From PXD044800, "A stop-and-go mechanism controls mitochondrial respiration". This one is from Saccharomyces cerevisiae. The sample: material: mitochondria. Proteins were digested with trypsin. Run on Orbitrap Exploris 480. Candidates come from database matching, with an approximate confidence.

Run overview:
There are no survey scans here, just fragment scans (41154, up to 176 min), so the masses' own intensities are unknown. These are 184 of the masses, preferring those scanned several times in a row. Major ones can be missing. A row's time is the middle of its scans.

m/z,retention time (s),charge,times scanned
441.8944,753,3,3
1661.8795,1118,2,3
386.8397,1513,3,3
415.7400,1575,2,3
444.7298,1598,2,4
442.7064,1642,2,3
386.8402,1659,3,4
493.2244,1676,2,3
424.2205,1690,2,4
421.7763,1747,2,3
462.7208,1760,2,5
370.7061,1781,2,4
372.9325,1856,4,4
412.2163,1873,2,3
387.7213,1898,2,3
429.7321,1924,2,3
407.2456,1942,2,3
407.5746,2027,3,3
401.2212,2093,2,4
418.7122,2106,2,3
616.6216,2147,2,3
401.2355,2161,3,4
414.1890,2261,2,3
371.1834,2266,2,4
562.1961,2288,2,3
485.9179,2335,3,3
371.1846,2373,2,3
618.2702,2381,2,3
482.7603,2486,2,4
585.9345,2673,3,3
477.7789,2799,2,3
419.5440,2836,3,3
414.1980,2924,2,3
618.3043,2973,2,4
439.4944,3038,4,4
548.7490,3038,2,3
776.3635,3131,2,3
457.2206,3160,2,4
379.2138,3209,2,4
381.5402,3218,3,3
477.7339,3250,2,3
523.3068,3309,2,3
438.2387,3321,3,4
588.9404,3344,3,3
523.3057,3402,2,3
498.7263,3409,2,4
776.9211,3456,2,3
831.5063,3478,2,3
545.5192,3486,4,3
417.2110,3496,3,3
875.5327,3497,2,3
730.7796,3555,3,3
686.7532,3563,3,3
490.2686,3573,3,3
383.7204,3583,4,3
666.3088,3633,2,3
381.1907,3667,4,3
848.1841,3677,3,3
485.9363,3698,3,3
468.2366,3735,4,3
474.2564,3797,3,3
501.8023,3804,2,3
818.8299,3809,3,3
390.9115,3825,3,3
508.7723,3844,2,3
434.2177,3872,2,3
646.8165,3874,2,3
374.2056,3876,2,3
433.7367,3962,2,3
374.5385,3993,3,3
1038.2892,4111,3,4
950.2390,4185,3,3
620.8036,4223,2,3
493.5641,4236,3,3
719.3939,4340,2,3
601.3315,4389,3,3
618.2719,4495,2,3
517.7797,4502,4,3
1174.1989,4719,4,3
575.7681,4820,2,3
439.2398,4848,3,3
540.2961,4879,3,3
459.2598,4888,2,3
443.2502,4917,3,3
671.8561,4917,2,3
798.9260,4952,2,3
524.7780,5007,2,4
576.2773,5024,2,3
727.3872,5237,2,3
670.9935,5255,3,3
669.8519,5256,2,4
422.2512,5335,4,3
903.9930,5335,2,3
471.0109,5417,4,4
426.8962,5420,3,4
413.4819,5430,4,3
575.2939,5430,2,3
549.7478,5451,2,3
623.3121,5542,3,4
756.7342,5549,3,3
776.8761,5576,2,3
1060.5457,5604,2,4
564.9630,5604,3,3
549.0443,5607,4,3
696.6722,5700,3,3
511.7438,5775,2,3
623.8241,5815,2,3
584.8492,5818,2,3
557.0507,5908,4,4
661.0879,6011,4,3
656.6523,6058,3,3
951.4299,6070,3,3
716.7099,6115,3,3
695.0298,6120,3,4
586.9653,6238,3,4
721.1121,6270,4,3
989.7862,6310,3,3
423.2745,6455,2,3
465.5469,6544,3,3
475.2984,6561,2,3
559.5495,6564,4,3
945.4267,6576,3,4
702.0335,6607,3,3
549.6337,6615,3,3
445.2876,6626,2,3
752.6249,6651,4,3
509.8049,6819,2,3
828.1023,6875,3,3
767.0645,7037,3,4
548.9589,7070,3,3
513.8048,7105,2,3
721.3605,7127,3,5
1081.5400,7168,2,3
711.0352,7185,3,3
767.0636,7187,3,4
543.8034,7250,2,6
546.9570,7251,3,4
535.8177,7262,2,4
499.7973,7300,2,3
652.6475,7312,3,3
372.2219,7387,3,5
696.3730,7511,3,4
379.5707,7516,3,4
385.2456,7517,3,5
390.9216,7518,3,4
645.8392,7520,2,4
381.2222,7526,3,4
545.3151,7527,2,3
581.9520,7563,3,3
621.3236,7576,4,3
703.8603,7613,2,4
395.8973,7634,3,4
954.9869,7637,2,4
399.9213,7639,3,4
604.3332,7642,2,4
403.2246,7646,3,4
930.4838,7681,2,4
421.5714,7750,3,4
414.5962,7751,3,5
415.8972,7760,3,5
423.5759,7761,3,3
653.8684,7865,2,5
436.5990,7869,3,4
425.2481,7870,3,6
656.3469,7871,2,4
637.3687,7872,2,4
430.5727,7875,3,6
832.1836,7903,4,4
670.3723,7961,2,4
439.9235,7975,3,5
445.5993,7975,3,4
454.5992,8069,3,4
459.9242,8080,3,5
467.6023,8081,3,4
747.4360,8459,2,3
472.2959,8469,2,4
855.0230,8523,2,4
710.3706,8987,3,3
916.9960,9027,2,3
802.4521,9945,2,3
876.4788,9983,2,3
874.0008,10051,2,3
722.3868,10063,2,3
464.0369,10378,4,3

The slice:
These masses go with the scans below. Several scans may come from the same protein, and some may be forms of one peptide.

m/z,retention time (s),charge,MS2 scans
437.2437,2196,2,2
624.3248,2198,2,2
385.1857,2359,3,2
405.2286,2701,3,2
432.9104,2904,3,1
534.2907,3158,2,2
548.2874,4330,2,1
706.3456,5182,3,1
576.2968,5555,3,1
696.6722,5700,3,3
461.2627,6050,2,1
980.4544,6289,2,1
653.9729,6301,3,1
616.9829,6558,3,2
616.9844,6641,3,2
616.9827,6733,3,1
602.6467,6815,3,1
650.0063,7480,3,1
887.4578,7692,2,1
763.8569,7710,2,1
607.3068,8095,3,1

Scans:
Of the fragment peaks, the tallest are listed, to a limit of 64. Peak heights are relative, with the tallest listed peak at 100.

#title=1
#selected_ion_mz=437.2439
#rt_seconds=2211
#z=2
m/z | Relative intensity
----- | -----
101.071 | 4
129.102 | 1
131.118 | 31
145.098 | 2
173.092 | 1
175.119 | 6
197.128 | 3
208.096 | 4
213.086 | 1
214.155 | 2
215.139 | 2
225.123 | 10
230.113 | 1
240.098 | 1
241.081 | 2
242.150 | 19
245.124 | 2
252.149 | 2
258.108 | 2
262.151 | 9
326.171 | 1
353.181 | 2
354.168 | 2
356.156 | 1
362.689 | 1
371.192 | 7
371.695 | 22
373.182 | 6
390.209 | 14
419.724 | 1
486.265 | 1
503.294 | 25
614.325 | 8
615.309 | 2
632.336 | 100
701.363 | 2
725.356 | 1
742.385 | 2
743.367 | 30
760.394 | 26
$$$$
Proposed peptide: LQEIQSR (prob. 99%)
Source protein: Large ribosomal subunit protein mL58 (MRPL20, P22354) (or a close relative)
Matched peaks: 101.071 imm. Q; 175.119 y1+; 214.155 a2+; 225.123 b2-NH3+; 230.113 internal QE-CO; 240.098 internal QE-H2O; 242.150 b2+; 245.124 y2-NH3+; 252.149 y4++; 258.108 internal QE; 262.151 y2+; 353.181 b3-H2O+; 354.168 b3-NH3+; 371.192 b3+; 371.695 y6-H2O++; 373.182 y3-NH3+; 390.209 y3+; 486.265 y4-NH3+; 503.294 y4+; 614.325 y5-H2O+; 615.309 y5-NH3+; 632.336 y5+; 742.385 y6-H2O+; 743.367 y6-NH3+; 760.394 y6+

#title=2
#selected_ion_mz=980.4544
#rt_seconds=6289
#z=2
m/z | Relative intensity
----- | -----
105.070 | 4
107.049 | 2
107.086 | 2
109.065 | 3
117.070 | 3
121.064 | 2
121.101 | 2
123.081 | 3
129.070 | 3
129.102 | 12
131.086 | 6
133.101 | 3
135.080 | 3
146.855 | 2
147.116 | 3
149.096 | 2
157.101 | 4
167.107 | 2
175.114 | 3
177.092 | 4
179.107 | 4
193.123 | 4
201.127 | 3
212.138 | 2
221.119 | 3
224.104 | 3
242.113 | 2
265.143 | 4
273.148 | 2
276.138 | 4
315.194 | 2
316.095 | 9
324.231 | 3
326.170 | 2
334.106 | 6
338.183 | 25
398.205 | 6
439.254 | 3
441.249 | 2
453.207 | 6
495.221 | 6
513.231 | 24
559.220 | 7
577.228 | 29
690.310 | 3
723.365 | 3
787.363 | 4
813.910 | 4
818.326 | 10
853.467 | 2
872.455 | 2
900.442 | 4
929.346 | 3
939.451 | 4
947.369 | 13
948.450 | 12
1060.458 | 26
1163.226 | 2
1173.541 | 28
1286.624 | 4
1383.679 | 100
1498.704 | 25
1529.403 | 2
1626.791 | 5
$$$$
Proposed peptide: (fo)-GTM(ox)KDPIIIESYDDYR (prob. 85%)
Source protein: Cytochrome c oxidase subunit 4, mitochondrial (COX4, P04037)
Matched peaks: 276.138 internal M(ox)K; 316.095 b3-H2O+; 326.170 internal DPI; 334.106 b3+; 338.183 y2+; 398.205 b4-CH4SO+; 439.254 internal DPII; 453.207 y3+; 513.231 b5-CH4SO+; 559.220 b5-H2O+; 577.228 b5+; 723.365 b7-CH4SO+; 787.363 b7+; 813.910 y13++; 818.326 y6+; 872.455 a8+; 900.442 b8+; 947.369 y7+; 948.450 prec-CH4SO++; 1060.458 y8+; 1173.541 y9+; 1286.624 y10+; 1383.679 y11+; 1498.704 y12+; 1626.791 y13+

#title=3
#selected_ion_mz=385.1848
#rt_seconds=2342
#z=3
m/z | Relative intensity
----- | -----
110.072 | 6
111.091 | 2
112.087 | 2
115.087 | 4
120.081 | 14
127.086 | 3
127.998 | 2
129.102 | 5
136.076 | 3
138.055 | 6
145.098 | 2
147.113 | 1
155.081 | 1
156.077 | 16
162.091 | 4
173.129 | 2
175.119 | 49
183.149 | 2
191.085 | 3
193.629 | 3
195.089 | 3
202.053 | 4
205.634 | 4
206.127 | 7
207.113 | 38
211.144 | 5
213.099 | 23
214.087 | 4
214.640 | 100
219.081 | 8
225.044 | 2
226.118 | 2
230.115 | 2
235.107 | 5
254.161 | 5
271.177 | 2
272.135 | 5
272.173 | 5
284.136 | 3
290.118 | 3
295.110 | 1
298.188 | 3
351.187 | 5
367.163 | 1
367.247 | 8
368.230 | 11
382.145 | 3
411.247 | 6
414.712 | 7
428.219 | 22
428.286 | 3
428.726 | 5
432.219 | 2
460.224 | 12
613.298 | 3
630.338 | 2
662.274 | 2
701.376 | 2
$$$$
Proposed peptide: SFM(ox)AASDPRR (prob. 98%)
Source protein: Large ribosomal subunit protein mL58 (MRPL20, P22354)
Matched peaks: 112.087 imm. R-NH3; 120.081 imm. F; 175.119 y1+; 191.085 internal M(ox)A-CO; 206.127 y3-NH3++; 207.113 a2+; 214.640 y3++; 219.081 internal M(ox)A; 230.115 internal AAS; 235.107 b2+; 254.161 internal PR; 290.118 internal M(ox)AA; 295.110 internal FM(ox); 351.187 y6++; 382.145 b3+; 411.247 y3-NH3+; 460.224 y8++; 613.298 y5-NH3+; 630.338 y5+; 662.274 b7-CH4SO+; 701.376 y6+

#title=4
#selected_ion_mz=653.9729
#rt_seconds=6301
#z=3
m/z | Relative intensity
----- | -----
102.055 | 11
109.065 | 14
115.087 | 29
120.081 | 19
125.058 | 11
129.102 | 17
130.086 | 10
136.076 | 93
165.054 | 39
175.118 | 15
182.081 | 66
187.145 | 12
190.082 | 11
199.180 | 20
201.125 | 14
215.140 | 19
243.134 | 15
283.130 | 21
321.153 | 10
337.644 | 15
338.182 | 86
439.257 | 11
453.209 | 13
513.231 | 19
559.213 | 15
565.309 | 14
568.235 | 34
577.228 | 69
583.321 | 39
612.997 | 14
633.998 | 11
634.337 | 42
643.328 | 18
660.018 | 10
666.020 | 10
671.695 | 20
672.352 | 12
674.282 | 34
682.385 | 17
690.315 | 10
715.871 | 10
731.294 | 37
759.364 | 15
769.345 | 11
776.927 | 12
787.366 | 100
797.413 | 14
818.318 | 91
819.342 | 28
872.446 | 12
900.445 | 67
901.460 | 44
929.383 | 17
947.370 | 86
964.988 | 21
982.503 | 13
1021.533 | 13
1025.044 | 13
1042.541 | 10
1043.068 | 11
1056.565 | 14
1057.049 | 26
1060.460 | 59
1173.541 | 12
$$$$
The same neutral mass as scan 2, at another charge and at about the same time. Recurring here: that scan's b7+, b8+, y2+, y3+, y6+, y7+, y8+ and y9+.
Proposed peptide: (fo)-GTM(ox)KDPIIIESYDDYR (prob. 80%)
Source protein: Cytochrome c oxidase subunit 4, mitochondrial (COX4, P04037), if the peptide is right
Matched peaks: 102.055 imm. E; 136.076 imm. Y; 175.118 y1+; 215.140 internal IE-CO; 243.134 internal IE; 321.153 y2-NH3+; 337.644 b6++; 338.182 y2+; 439.257 internal DPII; 453.209 y3+; 513.231 b5-CH4SO+; 559.213 b5-H2O+; 568.235 y4+; 577.228 b5+; 674.282 b6+; 731.294 y5+; 759.364 a7+; 769.345 b7-H2O+; 787.366 b7+; 818.318 y6+; 900.445 b8+; 947.370 y7+; 1060.460 y8+; 1173.541 y9+

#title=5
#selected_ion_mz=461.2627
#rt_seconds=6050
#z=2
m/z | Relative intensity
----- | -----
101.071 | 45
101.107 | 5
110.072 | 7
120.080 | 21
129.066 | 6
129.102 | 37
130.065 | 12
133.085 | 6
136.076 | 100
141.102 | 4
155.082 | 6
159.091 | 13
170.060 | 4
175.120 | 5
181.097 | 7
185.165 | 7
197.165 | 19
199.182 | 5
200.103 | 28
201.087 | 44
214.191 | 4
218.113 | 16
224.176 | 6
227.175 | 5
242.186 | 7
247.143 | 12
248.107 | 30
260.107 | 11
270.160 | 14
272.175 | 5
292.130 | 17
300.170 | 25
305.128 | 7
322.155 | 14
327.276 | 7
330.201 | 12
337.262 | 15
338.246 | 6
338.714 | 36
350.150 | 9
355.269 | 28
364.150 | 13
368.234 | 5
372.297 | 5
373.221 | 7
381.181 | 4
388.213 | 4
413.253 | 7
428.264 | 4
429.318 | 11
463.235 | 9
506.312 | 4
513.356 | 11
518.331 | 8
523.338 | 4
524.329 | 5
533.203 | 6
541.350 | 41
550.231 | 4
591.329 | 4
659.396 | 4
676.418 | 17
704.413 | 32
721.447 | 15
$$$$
Proposed peptide: KLLWYQA (prob. 95%)
Source protein: Large ribosomal subunit protein mL58 (MRPL20, P22354)
Matched peaks: 101.071 imm. Q; 101.107 a1+; 136.076 imm. Y; 159.091 imm. W; 200.103 y2-H2O+; 201.087 y2-NH3+; 214.191 a2+; 218.113 y2+; 224.176 b2-H2O+; 242.186 b2+; 327.276 a3+; 337.262 b3-H2O+; 338.246 b3-NH3+; 355.269 b3+; 364.150 y3-NH3+; 381.181 y3+; 413.253 internal LLW; 463.235 internal LWY; 513.356 a4+; 523.338 b4-H2O+; 541.350 b4+; 550.231 y4-NH3+; 676.418 a5+; 704.413 b5+

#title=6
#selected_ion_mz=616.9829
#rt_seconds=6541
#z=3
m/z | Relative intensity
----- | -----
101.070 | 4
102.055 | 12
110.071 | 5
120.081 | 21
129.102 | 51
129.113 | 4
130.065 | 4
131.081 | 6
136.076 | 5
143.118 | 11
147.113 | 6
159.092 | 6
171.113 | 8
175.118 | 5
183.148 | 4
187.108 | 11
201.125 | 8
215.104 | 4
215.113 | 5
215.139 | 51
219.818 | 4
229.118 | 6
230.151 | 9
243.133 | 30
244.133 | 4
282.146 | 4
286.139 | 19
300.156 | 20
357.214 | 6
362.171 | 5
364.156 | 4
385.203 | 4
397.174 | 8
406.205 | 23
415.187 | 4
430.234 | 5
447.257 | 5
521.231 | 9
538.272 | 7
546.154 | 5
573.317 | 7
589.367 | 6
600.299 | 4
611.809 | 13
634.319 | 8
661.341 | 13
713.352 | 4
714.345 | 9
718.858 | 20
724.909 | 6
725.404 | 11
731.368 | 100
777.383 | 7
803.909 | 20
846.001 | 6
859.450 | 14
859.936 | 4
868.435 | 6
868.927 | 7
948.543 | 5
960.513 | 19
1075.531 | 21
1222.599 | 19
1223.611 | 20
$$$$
Proposed peptide: none found

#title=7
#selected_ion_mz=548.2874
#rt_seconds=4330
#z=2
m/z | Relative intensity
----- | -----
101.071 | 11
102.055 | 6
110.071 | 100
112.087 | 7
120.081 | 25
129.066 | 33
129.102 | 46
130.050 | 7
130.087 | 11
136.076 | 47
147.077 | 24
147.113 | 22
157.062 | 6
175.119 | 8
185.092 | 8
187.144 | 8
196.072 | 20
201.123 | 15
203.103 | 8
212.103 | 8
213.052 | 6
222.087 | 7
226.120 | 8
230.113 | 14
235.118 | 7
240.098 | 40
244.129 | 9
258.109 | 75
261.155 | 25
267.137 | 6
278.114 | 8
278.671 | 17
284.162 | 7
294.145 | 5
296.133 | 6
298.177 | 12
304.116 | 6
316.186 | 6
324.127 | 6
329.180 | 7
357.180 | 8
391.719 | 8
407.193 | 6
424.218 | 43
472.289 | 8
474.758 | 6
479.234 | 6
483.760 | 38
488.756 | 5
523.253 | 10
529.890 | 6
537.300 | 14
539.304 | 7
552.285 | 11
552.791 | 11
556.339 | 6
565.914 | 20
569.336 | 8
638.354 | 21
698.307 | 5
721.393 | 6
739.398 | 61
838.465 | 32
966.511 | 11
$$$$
Proposed peptide: (fo)-TQVTTIYNK (prob. 90%)
Source protein: Large ribosomal subunit protein mL58 (MRPL20, P22354)
Matched peaks: 101.071 imm. Q; 102.055 a1+; 129.102 y1-H2O+; 130.050 b1+; 130.087 y1-NH3+; 136.076 imm. Y; 147.113 y1+; 185.092 internal TT-H2O; 201.123 internal VT; 203.103 internal TT; 230.113 a2+; 240.098 b2-H2O+; 244.129 y2-NH3+; 258.109 b2+; 261.155 y2+; 278.114 internal YN; 298.177 internal TTI-H2O; 316.186 internal TTI; 329.180 a3+; 357.180 b3+; 407.193 y3-NH3+; 424.218 y3+; 474.758 y8-H2O++; 483.760 y8++; 537.300 y4+; 638.354 y5+; 721.393 y6-H2O+; 739.398 y6+; 838.465 y7+; 966.511 y8+

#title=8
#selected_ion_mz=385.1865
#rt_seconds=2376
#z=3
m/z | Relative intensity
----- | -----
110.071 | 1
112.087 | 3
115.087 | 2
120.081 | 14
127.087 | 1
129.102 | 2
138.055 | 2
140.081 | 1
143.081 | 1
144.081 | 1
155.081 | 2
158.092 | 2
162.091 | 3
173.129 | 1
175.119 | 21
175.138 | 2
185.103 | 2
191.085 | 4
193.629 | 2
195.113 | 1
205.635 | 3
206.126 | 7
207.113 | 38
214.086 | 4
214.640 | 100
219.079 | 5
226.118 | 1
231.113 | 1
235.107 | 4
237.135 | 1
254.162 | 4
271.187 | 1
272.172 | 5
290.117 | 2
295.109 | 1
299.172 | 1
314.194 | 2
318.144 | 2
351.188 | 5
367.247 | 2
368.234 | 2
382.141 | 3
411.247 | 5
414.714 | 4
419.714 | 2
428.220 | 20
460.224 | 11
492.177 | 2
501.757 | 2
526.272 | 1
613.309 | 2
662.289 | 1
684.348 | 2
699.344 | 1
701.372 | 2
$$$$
The same precursor as scan 3. Shared peaks include that scan's b2+, b3+, y1+, y3++, y6+, y6++ and y8++.
Proposed peptide: SFM(ox)AASDPRR (prob. 98%)
Source protein: Large ribosomal subunit protein mL58 (MRPL20, P22354)
Matched peaks: 112.087 imm. R-NH3; 115.087 internal AA-CO; 120.081 imm. F; 143.081 internal AA; 158.092 y1-NH3+; 175.119 y1+; 191.085 internal M(ox)A-CO; 206.126 y3-NH3++; 207.113 a2+; 214.640 y3++; 219.079 internal M(ox)A; 235.107 b2+; 254.162 internal PR; 290.117 internal M(ox)AA; 295.109 internal FM(ox); 314.194 y2-NH3+; 318.144 b3-CH4SO+; 351.188 y6++; 382.141 b3+; 411.247 y3-NH3+; 460.224 y8++; 526.272 y4-NH3+; 613.309 y5-NH3+; 684.348 y6-NH3+; 701.372 y6+

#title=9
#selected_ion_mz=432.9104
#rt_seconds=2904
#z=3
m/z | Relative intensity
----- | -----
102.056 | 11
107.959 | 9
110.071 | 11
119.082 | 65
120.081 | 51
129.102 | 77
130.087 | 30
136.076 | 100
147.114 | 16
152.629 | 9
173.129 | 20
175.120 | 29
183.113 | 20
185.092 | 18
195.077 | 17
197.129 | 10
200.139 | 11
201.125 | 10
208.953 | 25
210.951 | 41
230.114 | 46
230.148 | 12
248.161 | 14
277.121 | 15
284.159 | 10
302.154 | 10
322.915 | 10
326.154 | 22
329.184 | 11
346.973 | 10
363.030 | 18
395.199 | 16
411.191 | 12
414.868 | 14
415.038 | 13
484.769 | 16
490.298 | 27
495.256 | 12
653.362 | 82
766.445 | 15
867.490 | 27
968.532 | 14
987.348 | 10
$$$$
Proposed peptide: TQVTTIYNKTK (prob. 99%)
Source protein: Large ribosomal subunit protein mL58 (MRPL20, P22354)
Matched peaks: 129.102 y1-H2O+; 130.087 y1-NH3+; 136.076 imm. Y; 147.114 y1+; 173.129 internal VT-CO; 183.113 internal VT-H2O; 201.125 internal VT; 230.114 b2+; 230.148 y2-H2O+; 248.161 y2+; 329.184 b3+; 484.769 y8++; 490.298 y4+; 653.362 y5+; 766.445 y6+; 867.490 y7+; 968.532 y8+

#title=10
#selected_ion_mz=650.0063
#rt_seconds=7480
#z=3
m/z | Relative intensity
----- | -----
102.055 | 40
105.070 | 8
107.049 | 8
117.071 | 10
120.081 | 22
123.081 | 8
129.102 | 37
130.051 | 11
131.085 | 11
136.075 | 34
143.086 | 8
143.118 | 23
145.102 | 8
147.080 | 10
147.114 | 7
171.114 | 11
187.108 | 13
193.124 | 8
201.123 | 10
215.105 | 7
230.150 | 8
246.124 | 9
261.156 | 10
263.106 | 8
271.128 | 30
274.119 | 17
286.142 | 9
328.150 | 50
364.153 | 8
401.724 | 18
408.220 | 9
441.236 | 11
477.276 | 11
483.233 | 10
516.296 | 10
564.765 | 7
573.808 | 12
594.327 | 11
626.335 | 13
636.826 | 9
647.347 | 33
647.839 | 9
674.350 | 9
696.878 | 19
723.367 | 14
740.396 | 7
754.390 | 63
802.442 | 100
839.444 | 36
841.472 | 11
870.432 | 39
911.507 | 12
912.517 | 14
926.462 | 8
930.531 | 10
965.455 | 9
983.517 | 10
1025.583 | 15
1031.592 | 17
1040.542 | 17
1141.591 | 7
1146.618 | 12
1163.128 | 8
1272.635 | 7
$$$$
Proposed peptide: (fo)-LEGIDVFDTKPLDSSRK (prob. 85%)
Source protein: Cytochrome c oxidase subunit 4, mitochondrial (COX4, P04037)
Matched peaks: 102.055 imm. E; 120.081 imm. F; 129.102 y1-H2O+; 143.118 internal GI-CO; 147.114 y1+; 171.114 internal GI; 187.108 internal DV-CO; 215.105 internal DV; 230.150 internal TK; 271.128 b2+; 286.142 internal GID; 328.150 b3+; 364.153 internal FDT; 401.724 y7++; 441.236 b4+; 477.276 y4+; 516.296 y9++; 573.808 y10++; 647.347 y11++; 696.878 y12++; 754.390 y13++; 802.442 y7+; 839.444 y15++; 912.517 y8-H2O+; 930.531 y8+; 1031.592 y9+; 1146.618 y10+

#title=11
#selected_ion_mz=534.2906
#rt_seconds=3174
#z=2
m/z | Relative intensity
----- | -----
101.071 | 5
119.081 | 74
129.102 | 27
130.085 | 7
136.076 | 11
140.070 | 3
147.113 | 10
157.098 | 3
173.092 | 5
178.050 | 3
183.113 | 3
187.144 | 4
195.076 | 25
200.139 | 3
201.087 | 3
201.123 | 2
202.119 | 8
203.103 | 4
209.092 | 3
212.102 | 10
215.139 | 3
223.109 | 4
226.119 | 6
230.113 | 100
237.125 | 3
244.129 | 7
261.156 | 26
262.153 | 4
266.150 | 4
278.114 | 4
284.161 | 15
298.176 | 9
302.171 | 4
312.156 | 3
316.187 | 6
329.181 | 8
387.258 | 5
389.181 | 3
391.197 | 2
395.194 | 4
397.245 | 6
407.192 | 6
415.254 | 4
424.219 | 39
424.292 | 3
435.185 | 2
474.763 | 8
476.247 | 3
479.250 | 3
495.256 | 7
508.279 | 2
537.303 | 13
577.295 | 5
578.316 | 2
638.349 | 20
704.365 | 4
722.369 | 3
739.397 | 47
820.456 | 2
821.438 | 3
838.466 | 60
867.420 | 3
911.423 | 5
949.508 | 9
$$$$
Against scan 7, this peptide measures about 27.99 Da lighter. Shared peaks include scan 7's y1+, y2+, y3+, y4+, y5+, y6+ and y7+. Shifted by that mass: that scan's b2+ to 230.113, b3+ to 329.181.
Proposed peptide: TQVTTIYNK (prob. 99%)
Source protein: Large ribosomal subunit protein mL58 (MRPL20, P22354)
Matched peaks: 101.071 imm. Q; 129.102 y1-H2O+; 130.085 y1-NH3+; 136.076 imm. Y; 147.113 y1+; 183.113 internal VT-H2O; 187.144 internal TI-CO; 201.123 internal VT; 202.119 a2+; 203.103 internal TT; 212.102 b2-H2O+; 215.139 internal TI; 230.113 b2+; 244.129 y2-NH3+; 261.156 y2+; 278.114 internal YN; 284.161 internal VTT-H2O; 298.176 internal TTI-H2O; 302.171 internal VTT; 312.156 b3-NH3+; 316.187 internal TTI; 329.181 b3+; 391.197 internal IYN; 407.192 y3-NH3+; 415.254 internal VTTI; 424.219 y3+; 474.763 y8-H2O++; 479.250 internal TTIY; 537.303 y4+; 638.349 y5+; 722.369 y6-NH3+; 739.397 y6+; 820.456 y7-H2O+; 821.438 y7-NH3+; 838.466 y7+

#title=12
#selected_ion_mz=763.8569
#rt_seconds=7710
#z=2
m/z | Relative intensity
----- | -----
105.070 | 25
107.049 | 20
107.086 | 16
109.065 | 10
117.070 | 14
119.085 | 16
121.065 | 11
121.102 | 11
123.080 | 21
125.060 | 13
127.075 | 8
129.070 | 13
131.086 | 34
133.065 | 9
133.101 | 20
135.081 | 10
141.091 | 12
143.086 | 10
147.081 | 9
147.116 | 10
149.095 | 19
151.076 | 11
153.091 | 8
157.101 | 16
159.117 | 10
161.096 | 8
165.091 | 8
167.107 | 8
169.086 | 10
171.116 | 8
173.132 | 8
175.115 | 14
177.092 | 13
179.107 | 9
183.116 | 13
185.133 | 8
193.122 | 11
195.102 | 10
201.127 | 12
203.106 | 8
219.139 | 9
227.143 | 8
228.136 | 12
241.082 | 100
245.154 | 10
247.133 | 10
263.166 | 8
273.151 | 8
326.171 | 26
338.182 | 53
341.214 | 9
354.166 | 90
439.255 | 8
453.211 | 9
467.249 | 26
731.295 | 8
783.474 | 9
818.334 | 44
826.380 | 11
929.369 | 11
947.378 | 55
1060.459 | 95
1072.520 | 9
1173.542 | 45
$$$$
Relative to scan 2, the neutral mass is about 433.19 Da lighter. Shared peaks include that scan's y2+, y3+, y6+, y7+, y8+ and y9+. Shifted by that mass: scan 2's b7+ to 354.166 (b3+ here), b8+ to 467.249 (b4+ here).
Proposed peptide: (fo)-DPIIIESYDDYR (prob. 85%)
Source protein: Cytochrome c oxidase subunit 4, mitochondrial (COX4, P04037)
Matched peaks: 241.082 b2+; 326.171 a3+; 338.182 y2+; 354.166 b3+; 439.255 a4+; 453.211 y3+; 467.249 b4+; 731.295 y5+; 818.334 y6+; 929.369 y7-H2O+; 947.378 y7+; 1060.459 y8+; 1173.542 y9+

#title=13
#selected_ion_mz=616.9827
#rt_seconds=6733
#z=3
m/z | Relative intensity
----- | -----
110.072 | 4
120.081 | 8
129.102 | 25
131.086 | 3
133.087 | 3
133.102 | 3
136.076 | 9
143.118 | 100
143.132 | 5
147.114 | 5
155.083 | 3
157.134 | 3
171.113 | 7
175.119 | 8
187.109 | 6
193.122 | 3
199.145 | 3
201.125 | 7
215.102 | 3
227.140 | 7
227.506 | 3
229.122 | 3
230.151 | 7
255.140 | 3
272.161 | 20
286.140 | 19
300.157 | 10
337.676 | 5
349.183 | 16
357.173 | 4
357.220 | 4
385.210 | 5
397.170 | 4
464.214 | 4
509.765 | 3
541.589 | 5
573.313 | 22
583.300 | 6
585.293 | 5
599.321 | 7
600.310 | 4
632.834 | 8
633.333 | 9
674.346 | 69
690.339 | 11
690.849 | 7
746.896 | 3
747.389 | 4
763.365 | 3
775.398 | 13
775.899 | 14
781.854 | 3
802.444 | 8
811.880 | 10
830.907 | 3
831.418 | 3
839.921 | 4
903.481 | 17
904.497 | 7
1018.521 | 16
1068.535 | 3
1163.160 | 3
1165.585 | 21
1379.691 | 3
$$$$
Proposed peptide: (cam)-LEGIDVFDTKPLDSSR (prob. 80%)
Source protein: Cytochrome c oxidase subunit 4, mitochondrial (COX4, P04037), if the peptide is right
Matched peaks: 120.081 imm. F; 143.118 a1+; 171.113 b1+; 175.119 y1+; 187.109 internal DV-CO; 215.102 internal DV; 230.151 internal TK; 272.161 a2+; 286.140 internal GID; 300.157 b2+; 337.676 y6++; 349.183 y3+; 357.173 b3+; 385.210 internal GIDV; 464.214 y4+; 509.765 y9++; 583.300 y10++; 585.293 b5+; 632.834 y11++; 633.333 y11++ 13C; 674.346 y6+; 690.339 y12++; 746.896 y13++; 775.398 y14++; 775.899 y14++ 13C; 802.444 y7+; 830.907 y15-H2O++; 831.418 b7+; 839.921 y15++; 903.481 y8+; 1018.521 y9+; 1165.585 y10+; 1379.691 y12+

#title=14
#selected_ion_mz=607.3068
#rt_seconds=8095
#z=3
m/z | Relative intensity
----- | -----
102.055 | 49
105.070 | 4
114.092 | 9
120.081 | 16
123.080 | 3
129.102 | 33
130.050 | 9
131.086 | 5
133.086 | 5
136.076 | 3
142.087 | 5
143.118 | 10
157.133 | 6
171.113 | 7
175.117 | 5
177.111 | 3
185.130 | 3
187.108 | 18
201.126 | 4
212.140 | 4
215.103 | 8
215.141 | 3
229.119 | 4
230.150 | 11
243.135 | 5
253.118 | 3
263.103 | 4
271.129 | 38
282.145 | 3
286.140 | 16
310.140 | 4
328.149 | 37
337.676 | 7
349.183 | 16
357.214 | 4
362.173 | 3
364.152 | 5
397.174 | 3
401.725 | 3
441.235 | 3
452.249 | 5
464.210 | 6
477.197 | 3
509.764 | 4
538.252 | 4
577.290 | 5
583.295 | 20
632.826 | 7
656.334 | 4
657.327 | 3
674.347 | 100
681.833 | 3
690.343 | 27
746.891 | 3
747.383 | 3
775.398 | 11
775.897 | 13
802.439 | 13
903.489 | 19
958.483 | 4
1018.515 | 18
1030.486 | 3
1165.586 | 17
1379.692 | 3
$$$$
Relative to scan 10, this peptide measures about 128.10 Da lighter. Recurring here: scan 10's b2+, b3+ and b4+. Shifted by that mass, divided by the ion's charge: that scan's y4+ to 349.183 (y3+ here), y7+ to 674.347 (y6+ here), y7++ to 337.676 (y6++ here), y8+ to 802.439 (y7+ here), y9+ to 903.489 (y8+ here).
Proposed peptide: (fo)-LEGIDVFDTKPLDSSR (prob. 70%)
Source protein: Cytochrome c oxidase subunit 4, mitochondrial (COX4, P04037), if the peptide is right
Matched peaks: 102.055 imm. E; 114.092 a1+; 120.081 imm. F; 142.087 b1+; 143.118 internal GI-CO; 171.113 internal GI; 175.117 y1+; 187.108 internal DV-CO; 212.140 internal TK-H2O; 215.103 internal DV; 229.119 internal ID; 230.150 internal TK; 243.135 a2+; 253.118 b2-H2O+; 263.103 internal FD; 271.129 b2+; 286.140 internal GID; 310.140 b3-H2O+; 328.149 b3+; 337.676 y6++; 349.183 y3+; 362.173 internal DVF; 364.152 internal FDT; 401.725 y7++; 441.235 b4+; 452.249 y8++; 464.210 y4+; 477.197 internal DVFD; 509.764 y9++; 538.252 b5-H2O+; 577.290 y5+; 583.295 y10++; 632.826 y11++; 656.334 y6-H2O+; 657.327 y6-NH3+; 674.347 y6+; 681.833 y12-NH3++; 690.343 y12++; 746.891 y13++; 775.398 y14++; 775.897 y14++ 13C; 802.439 y7+; 903.489 y8+; 1018.515 y9+; 1165.586 y10+; 1379.692 y12+

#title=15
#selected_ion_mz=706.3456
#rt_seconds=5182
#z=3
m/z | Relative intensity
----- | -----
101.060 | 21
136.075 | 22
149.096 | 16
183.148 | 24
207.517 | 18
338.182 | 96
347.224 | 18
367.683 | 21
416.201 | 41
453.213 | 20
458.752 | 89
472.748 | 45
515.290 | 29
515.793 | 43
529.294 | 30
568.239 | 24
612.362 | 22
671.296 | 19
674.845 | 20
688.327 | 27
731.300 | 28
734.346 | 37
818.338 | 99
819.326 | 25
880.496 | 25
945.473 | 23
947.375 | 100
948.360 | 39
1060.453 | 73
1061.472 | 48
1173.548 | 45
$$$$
Proposed peptide: (cam)-KGTM(ox)KDPIIIESYDDYR (prob. 50%); K(cam)GTM(ox)KDPIIIESYDDYR (prob. 15%); KGTM(ox)K(cam)DPIIIESYDDYR (prob. 10%)
These differ only in where the modification sits.
Source protein: Cytochrome c oxidase subunit 4, mitochondrial (COX4, P04037), if the peptide is right
Matched peaks, assuming the first: 136.075 imm. Y; 338.182 y2+; 367.683 b6++; 416.201 b7++; 453.213 y3+; 472.748 b8++; 529.294 b9++; 568.239 y4+; 731.300 y5+; 734.346 b6+; 818.338 y6+; 880.496 b8-CH4SO+; 947.375 y7+; 1060.453 y8+; 1173.548 y9+

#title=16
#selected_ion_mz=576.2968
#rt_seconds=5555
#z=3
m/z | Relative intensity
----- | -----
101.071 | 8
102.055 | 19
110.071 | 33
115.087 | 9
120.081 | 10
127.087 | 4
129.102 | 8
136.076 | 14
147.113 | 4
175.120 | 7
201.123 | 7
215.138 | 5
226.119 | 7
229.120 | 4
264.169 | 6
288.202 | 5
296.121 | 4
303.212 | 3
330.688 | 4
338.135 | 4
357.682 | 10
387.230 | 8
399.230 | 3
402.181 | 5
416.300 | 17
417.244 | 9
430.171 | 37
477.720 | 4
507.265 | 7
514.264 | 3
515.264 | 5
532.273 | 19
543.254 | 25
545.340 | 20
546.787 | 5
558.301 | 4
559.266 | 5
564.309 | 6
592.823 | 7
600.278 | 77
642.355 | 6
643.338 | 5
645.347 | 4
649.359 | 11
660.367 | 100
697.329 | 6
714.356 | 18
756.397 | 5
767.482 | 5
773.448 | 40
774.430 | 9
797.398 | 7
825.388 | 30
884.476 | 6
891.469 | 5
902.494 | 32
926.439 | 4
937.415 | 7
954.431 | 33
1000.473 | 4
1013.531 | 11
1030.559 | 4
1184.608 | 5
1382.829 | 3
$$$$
Proposed peptide: (fo)-TYHLGPQEIDEIRK (prob. 90%)
Source protein: Large ribosomal subunit protein mL58 (MRPL20, P22354)
Matched peaks: 101.071 imm. Q; 102.055 a1+; 110.071 imm. H; 129.102 y1-H2O+; 136.076 imm. Y; 147.113 y1+; 201.123 internal ID-CO; 226.119 internal PQ; 229.120 internal ID; 264.169 y4-H2O++; 303.212 y2+; 330.688 y5++; 387.230 y6++; 402.181 a3+; 416.300 y3+; 430.171 b3+; 477.720 b8++; 507.265 y8-NH3++; 514.264 internal DEIR; 515.264 a4+; 543.254 b4+; 545.340 y4+; 564.309 y9++; 592.823 y10++; 600.278 b5+; 642.355 y5-H2O+; 643.338 y5-NH3+; 649.359 y11++; 660.367 y5+; 697.329 b6+; 773.448 y6+; 797.398 a7+; 825.388 b7+; 884.476 y7-H2O+; 902.494 y7+; 926.439 a8+; 937.415 b8-NH3+; 954.431 b8+; 1013.531 y8-NH3+; 1030.559 y8+; 1184.608 y10+

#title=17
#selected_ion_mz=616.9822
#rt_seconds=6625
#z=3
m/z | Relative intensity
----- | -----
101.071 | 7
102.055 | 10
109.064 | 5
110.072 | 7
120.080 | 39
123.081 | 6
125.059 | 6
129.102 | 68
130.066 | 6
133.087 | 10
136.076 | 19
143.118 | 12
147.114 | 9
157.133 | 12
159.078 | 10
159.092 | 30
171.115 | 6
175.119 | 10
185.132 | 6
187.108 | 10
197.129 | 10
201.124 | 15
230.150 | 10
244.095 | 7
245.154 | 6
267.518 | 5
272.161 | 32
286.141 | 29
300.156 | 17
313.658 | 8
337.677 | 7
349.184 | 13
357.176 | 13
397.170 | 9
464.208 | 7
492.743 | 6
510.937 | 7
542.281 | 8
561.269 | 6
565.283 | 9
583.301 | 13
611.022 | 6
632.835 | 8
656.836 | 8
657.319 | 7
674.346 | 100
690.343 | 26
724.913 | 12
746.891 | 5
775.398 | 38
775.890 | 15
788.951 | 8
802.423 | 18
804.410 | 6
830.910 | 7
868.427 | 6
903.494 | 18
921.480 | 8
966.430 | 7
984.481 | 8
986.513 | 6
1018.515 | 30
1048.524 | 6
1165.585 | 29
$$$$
Proposed peptide: LE(cam)GIDVFDTKPLDSSR (prob. 75%); (cam)-LEGIDVFDTKPLDSSR (prob. 10%)
These differ only in where the modification sits.
Source protein: Cytochrome c oxidase subunit 4, mitochondrial (COX4, P04037)
Matched peaks, assuming the first: 120.080 imm. F; 175.119 y1+; 230.150 internal TK; 244.095 internal E(cam)G; 272.161 a2+; 286.141 internal GID; 300.156 b2+; 337.677 y6++; 349.184 y3+; 357.176 b3+; 464.208 y4+; 583.301 y10++; 632.835 y11++; 657.319 y6-NH3+; 674.346 y6+; 690.343 y12++; 746.891 y13++; 775.398 y14++; 868.427 y15++; 903.494 y8+; 1018.515 y9+; 1165.585 y10+

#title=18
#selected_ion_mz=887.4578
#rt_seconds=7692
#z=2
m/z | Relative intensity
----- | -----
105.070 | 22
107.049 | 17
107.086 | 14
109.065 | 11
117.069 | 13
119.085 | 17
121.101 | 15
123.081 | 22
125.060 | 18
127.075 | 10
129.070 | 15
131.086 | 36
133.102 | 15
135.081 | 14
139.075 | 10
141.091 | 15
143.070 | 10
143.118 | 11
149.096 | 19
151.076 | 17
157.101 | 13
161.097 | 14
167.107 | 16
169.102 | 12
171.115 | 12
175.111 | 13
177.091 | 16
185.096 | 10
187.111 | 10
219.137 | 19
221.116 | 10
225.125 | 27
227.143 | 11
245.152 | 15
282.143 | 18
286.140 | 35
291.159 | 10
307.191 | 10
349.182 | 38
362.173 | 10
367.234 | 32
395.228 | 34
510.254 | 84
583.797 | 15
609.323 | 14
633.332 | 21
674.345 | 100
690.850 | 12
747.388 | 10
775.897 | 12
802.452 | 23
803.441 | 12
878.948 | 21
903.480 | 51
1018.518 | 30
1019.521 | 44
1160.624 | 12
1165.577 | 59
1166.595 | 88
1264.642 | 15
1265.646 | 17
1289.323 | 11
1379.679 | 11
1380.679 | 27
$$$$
Proposed peptide: LE(-h2o)GIDVFDTKPLDSSR (prob. 85%)
Source protein: Cytochrome c oxidase subunit 4, mitochondrial (COX4, P04037)
Matched peaks: 225.125 b2+; 282.143 b3+; 286.140 internal GID; 349.182 y3+; 362.173 internal DVF; 367.234 a4+; 395.228 b4+; 510.254 b5+; 609.323 b6+; 674.345 y6+; 802.452 y7+; 878.948 prec-NH3++; 903.480 y8+; 1018.518 y9+; 1165.577 y10+; 1264.642 y11+; 1265.646 y11+ 13C; 1379.679 y12+

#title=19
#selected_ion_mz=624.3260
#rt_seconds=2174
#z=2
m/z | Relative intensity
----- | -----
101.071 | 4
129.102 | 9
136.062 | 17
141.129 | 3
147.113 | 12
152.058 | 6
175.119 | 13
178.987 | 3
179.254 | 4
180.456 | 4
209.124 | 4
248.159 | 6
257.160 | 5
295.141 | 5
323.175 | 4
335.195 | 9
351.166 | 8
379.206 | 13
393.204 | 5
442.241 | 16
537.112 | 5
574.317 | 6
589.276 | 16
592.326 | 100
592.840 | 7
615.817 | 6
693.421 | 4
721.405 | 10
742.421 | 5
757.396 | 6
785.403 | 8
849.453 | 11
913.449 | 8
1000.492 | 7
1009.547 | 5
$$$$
Proposed peptide: RGLDM(ox)PVQSTK (prob. 99%)
Source protein: Large ribosomal subunit protein mL58 (MRPL20, P22354)
Matched peaks: 101.071 imm. Q; 129.102 y1-H2O+; 147.113 y1+; 248.159 y2+; 295.141 b5++; 335.195 y3+; 393.204 b7++; 442.241 b4+; 589.276 b5+; 592.326 prec-CH4SO++; 615.817 prec-NH3++; 721.405 b7-CH4SO+; 785.403 b7+; 913.449 b8+; 1000.492 b9+

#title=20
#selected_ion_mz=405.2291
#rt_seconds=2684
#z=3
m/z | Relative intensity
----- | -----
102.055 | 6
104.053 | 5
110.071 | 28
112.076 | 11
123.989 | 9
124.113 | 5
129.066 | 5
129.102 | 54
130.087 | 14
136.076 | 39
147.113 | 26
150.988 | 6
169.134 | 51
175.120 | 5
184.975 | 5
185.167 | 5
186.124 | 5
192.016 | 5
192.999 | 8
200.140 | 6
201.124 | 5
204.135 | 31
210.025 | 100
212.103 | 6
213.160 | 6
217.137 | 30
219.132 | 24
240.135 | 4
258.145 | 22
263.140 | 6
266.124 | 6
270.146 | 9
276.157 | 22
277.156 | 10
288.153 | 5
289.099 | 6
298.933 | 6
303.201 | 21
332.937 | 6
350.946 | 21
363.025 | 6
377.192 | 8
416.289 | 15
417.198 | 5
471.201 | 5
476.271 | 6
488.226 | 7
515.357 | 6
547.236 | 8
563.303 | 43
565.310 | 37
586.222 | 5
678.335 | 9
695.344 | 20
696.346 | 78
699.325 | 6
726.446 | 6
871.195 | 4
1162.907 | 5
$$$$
Proposed peptide: AKQC(cam)PNVLVGK (prob. 99%)
Source protein: Large ribosomal subunit protein mL58 (MRPL20, P22354)
Matched peaks: 129.102 y1-H2O+; 130.087 y1-NH3+; 147.113 y1+; 186.124 y2-H2O+; 200.140 b2+; 204.135 y2+; 303.201 y3+; 416.289 y4+; 471.201 b4-NH3+; 488.226 b4+; 515.357 y5+; 563.303 y10-NH3++; 699.325 b6+; 726.446 y7+

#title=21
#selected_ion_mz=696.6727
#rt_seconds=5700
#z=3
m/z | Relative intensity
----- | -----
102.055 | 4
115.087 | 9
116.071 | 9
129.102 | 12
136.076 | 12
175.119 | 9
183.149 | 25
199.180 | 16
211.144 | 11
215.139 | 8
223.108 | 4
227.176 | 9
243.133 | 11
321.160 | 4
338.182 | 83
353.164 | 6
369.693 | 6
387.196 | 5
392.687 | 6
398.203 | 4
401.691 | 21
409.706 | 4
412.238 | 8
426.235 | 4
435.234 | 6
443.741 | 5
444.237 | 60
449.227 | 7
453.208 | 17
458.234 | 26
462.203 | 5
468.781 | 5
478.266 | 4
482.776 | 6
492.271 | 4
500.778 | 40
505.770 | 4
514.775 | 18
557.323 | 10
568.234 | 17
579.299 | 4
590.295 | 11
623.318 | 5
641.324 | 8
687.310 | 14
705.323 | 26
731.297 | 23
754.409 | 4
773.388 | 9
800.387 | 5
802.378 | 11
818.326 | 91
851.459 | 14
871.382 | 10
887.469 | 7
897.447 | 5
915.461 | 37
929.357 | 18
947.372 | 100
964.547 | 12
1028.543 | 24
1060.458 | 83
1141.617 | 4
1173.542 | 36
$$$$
Proposed peptide: KGTM(ox)K(fo)DPIIIESYDDYR (prob. 40%); (fo)-KGTM(ox)KDPIIIESYDDYR (prob. 30%); K(fo)GTM(ox)KDPIIIESYDDYR (prob. 15%); KGT(fo)M(ox)KDPIIIESYDDYR (prob. 5%)
These differ only in where the modification sits.
Source protein: Cytochrome c oxidase subunit 4, mitochondrial (COX4, P04037)
Matched peaks, assuming the first: 102.055 imm. E; 136.076 imm. Y; 175.119 y1+; 183.149 internal PI-CO; 199.180 internal II-CO; 211.144 internal PI; 215.139 internal IE-CO; 227.176 internal II; 243.133 internal IE; 338.182 y2+; 353.164 b6++; 392.687 b7-H2O++; 401.691 b7++; 449.227 b8-H2O++; 453.208 y3+; 458.234 b8++; 462.203 internal GTM(ox)K(fo); 505.770 b9-H2O++; 514.775 b9++; 568.234 y4+; 590.295 b5+; 641.324 b6-CH4SO+; 687.310 b6-H2O+; 705.323 b6+; 731.297 y5+; 802.378 b7+; 818.326 y6+; 851.459 b8-CH4SO+; 887.469 a8+; 897.447 b8-H2O+; 915.461 b8+; 929.357 y7-H2O+; 947.372 y7+; 964.547 b9-CH4SO+; 1028.543 b9+; 1060.458 y8+; 1141.617 b10+; 1173.542 y9+

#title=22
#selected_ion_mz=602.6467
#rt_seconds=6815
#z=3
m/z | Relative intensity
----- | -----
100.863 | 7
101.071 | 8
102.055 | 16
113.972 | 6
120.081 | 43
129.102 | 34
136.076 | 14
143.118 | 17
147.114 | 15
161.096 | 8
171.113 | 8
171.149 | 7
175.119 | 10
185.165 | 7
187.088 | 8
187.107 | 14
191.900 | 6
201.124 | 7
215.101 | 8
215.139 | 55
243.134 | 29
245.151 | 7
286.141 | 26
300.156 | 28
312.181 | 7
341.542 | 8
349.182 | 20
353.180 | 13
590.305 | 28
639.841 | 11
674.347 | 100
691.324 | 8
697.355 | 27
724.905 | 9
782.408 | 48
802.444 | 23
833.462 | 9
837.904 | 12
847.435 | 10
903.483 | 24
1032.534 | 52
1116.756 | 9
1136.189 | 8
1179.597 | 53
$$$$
Proposed peptide: none found

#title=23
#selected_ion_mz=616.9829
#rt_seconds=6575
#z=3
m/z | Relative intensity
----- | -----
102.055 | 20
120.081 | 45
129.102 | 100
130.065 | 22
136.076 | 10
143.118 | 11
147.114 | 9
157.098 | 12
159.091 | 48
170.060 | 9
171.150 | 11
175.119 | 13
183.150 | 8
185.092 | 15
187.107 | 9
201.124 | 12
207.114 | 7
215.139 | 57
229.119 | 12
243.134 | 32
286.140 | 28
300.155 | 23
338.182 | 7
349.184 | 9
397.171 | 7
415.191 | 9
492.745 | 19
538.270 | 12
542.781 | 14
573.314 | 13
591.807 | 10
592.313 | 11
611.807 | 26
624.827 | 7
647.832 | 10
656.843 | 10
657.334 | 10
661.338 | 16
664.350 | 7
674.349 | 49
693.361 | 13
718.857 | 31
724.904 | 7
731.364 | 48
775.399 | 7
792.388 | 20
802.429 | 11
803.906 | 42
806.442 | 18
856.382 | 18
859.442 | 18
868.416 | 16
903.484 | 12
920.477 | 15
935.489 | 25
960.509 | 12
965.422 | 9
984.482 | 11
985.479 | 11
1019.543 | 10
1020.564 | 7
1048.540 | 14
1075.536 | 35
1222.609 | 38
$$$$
Proposed peptide: LEGIDVFDTK(cam)PLDSSR (prob. 40%); LEGIDVFD(cam)TKPLDSSR (prob. 25%); LEGIDVFDTKPLD(cam)SSR (prob. 5%)
These differ only in where the modification sits.
Source protein: Cytochrome c oxidase subunit 4, mitochondrial (COX4, P04037), if the peptide is right
Matched peaks, assuming the first: 102.055 imm. E; 120.081 imm. F; 175.119 y1+; 215.139 a2+; 243.134 b2+; 286.140 internal GID; 300.155 b3+; 349.184 y3+; 538.270 y9++; 611.807 y10++; 661.338 y11++; 674.349 y6+; 693.361 b12++; 718.857 y12++; 775.399 y13++; 803.906 y14++; 868.416 y15++; 960.509 y8+; 1075.536 y9+; 1222.609 y10+

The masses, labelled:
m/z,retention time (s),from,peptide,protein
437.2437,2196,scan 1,LQEIQSR,MRPL20 (or a close relative)
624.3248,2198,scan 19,RGLDM(ox)PVQSTK,MRPL20
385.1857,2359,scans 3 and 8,SFM(ox)AASDPRR,MRPL20
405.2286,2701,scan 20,AKQC(cam)PNVLVGK,MRPL20
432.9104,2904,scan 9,TQVTTIYNKTK,MRPL20
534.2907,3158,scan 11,TQVTTIYNK,MRPL20
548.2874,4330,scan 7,(fo)-TQVTTIYNK,MRPL20
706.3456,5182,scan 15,(cam)-KGTM(ox)KDPIIIESYDDYR (only a guess),"COX4, if the peptide is right"
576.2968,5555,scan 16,(fo)-TYHLGPQEIDEIRK,MRPL20
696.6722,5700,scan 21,KGTM(ox)K(fo)DPIIIESYDDYR (site uncertain),COX4
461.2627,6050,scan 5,KLLWYQA,MRPL20
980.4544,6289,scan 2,(fo)-GTM(ox)KDPIIIESYDDYR,COX4
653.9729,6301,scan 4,(fo)-GTM(ox)KDPIIIESYDDYR (uncertain),"COX4, if the peptide is right"
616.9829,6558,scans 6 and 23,LEGIDVFDTK(cam)PLDSSR (only a guess),"COX4, if the peptide is right"
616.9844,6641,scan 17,LE(cam)GIDVFDTKPLDSSR (site uncertain),COX4
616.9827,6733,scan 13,(cam)-LEGIDVFDTKPLDSSR (uncertain),"COX4, if the peptide is right"
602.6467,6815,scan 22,unknown,-
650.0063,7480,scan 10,(fo)-LEGIDVFDTKPLDSSRK,COX4
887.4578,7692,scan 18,LE(-h2o)GIDVFDTKPLDSSR,COX4
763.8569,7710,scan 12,(fo)-DPIIIESYDDYR,COX4
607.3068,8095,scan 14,(fo)-LEGIDVFDTKPLDSSR (uncertain),"COX4, if the peptide is right"

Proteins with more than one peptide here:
- Scans 1, 3, 5, 7, 8, 9, 11, 16, 19 and 20: 8 peptides of Large ribosomal subunit protein mL58 (MRPL20, P22354). These scans cover residues 26-36, 74-104, 111-124, 167-173 and 189-195 of its 195 residues. 1 of the peptides could also come from a close relative.
- Scans 2, 10, 12, 17, 18 and 21: 5 peptides of Cytochrome c oxidase subunit 4, mitochondrial (COX4, P04037). These scans cover residues 75-107 of its 155 residues. Scans 4, 13, 14, 15 and 23 may belong here too.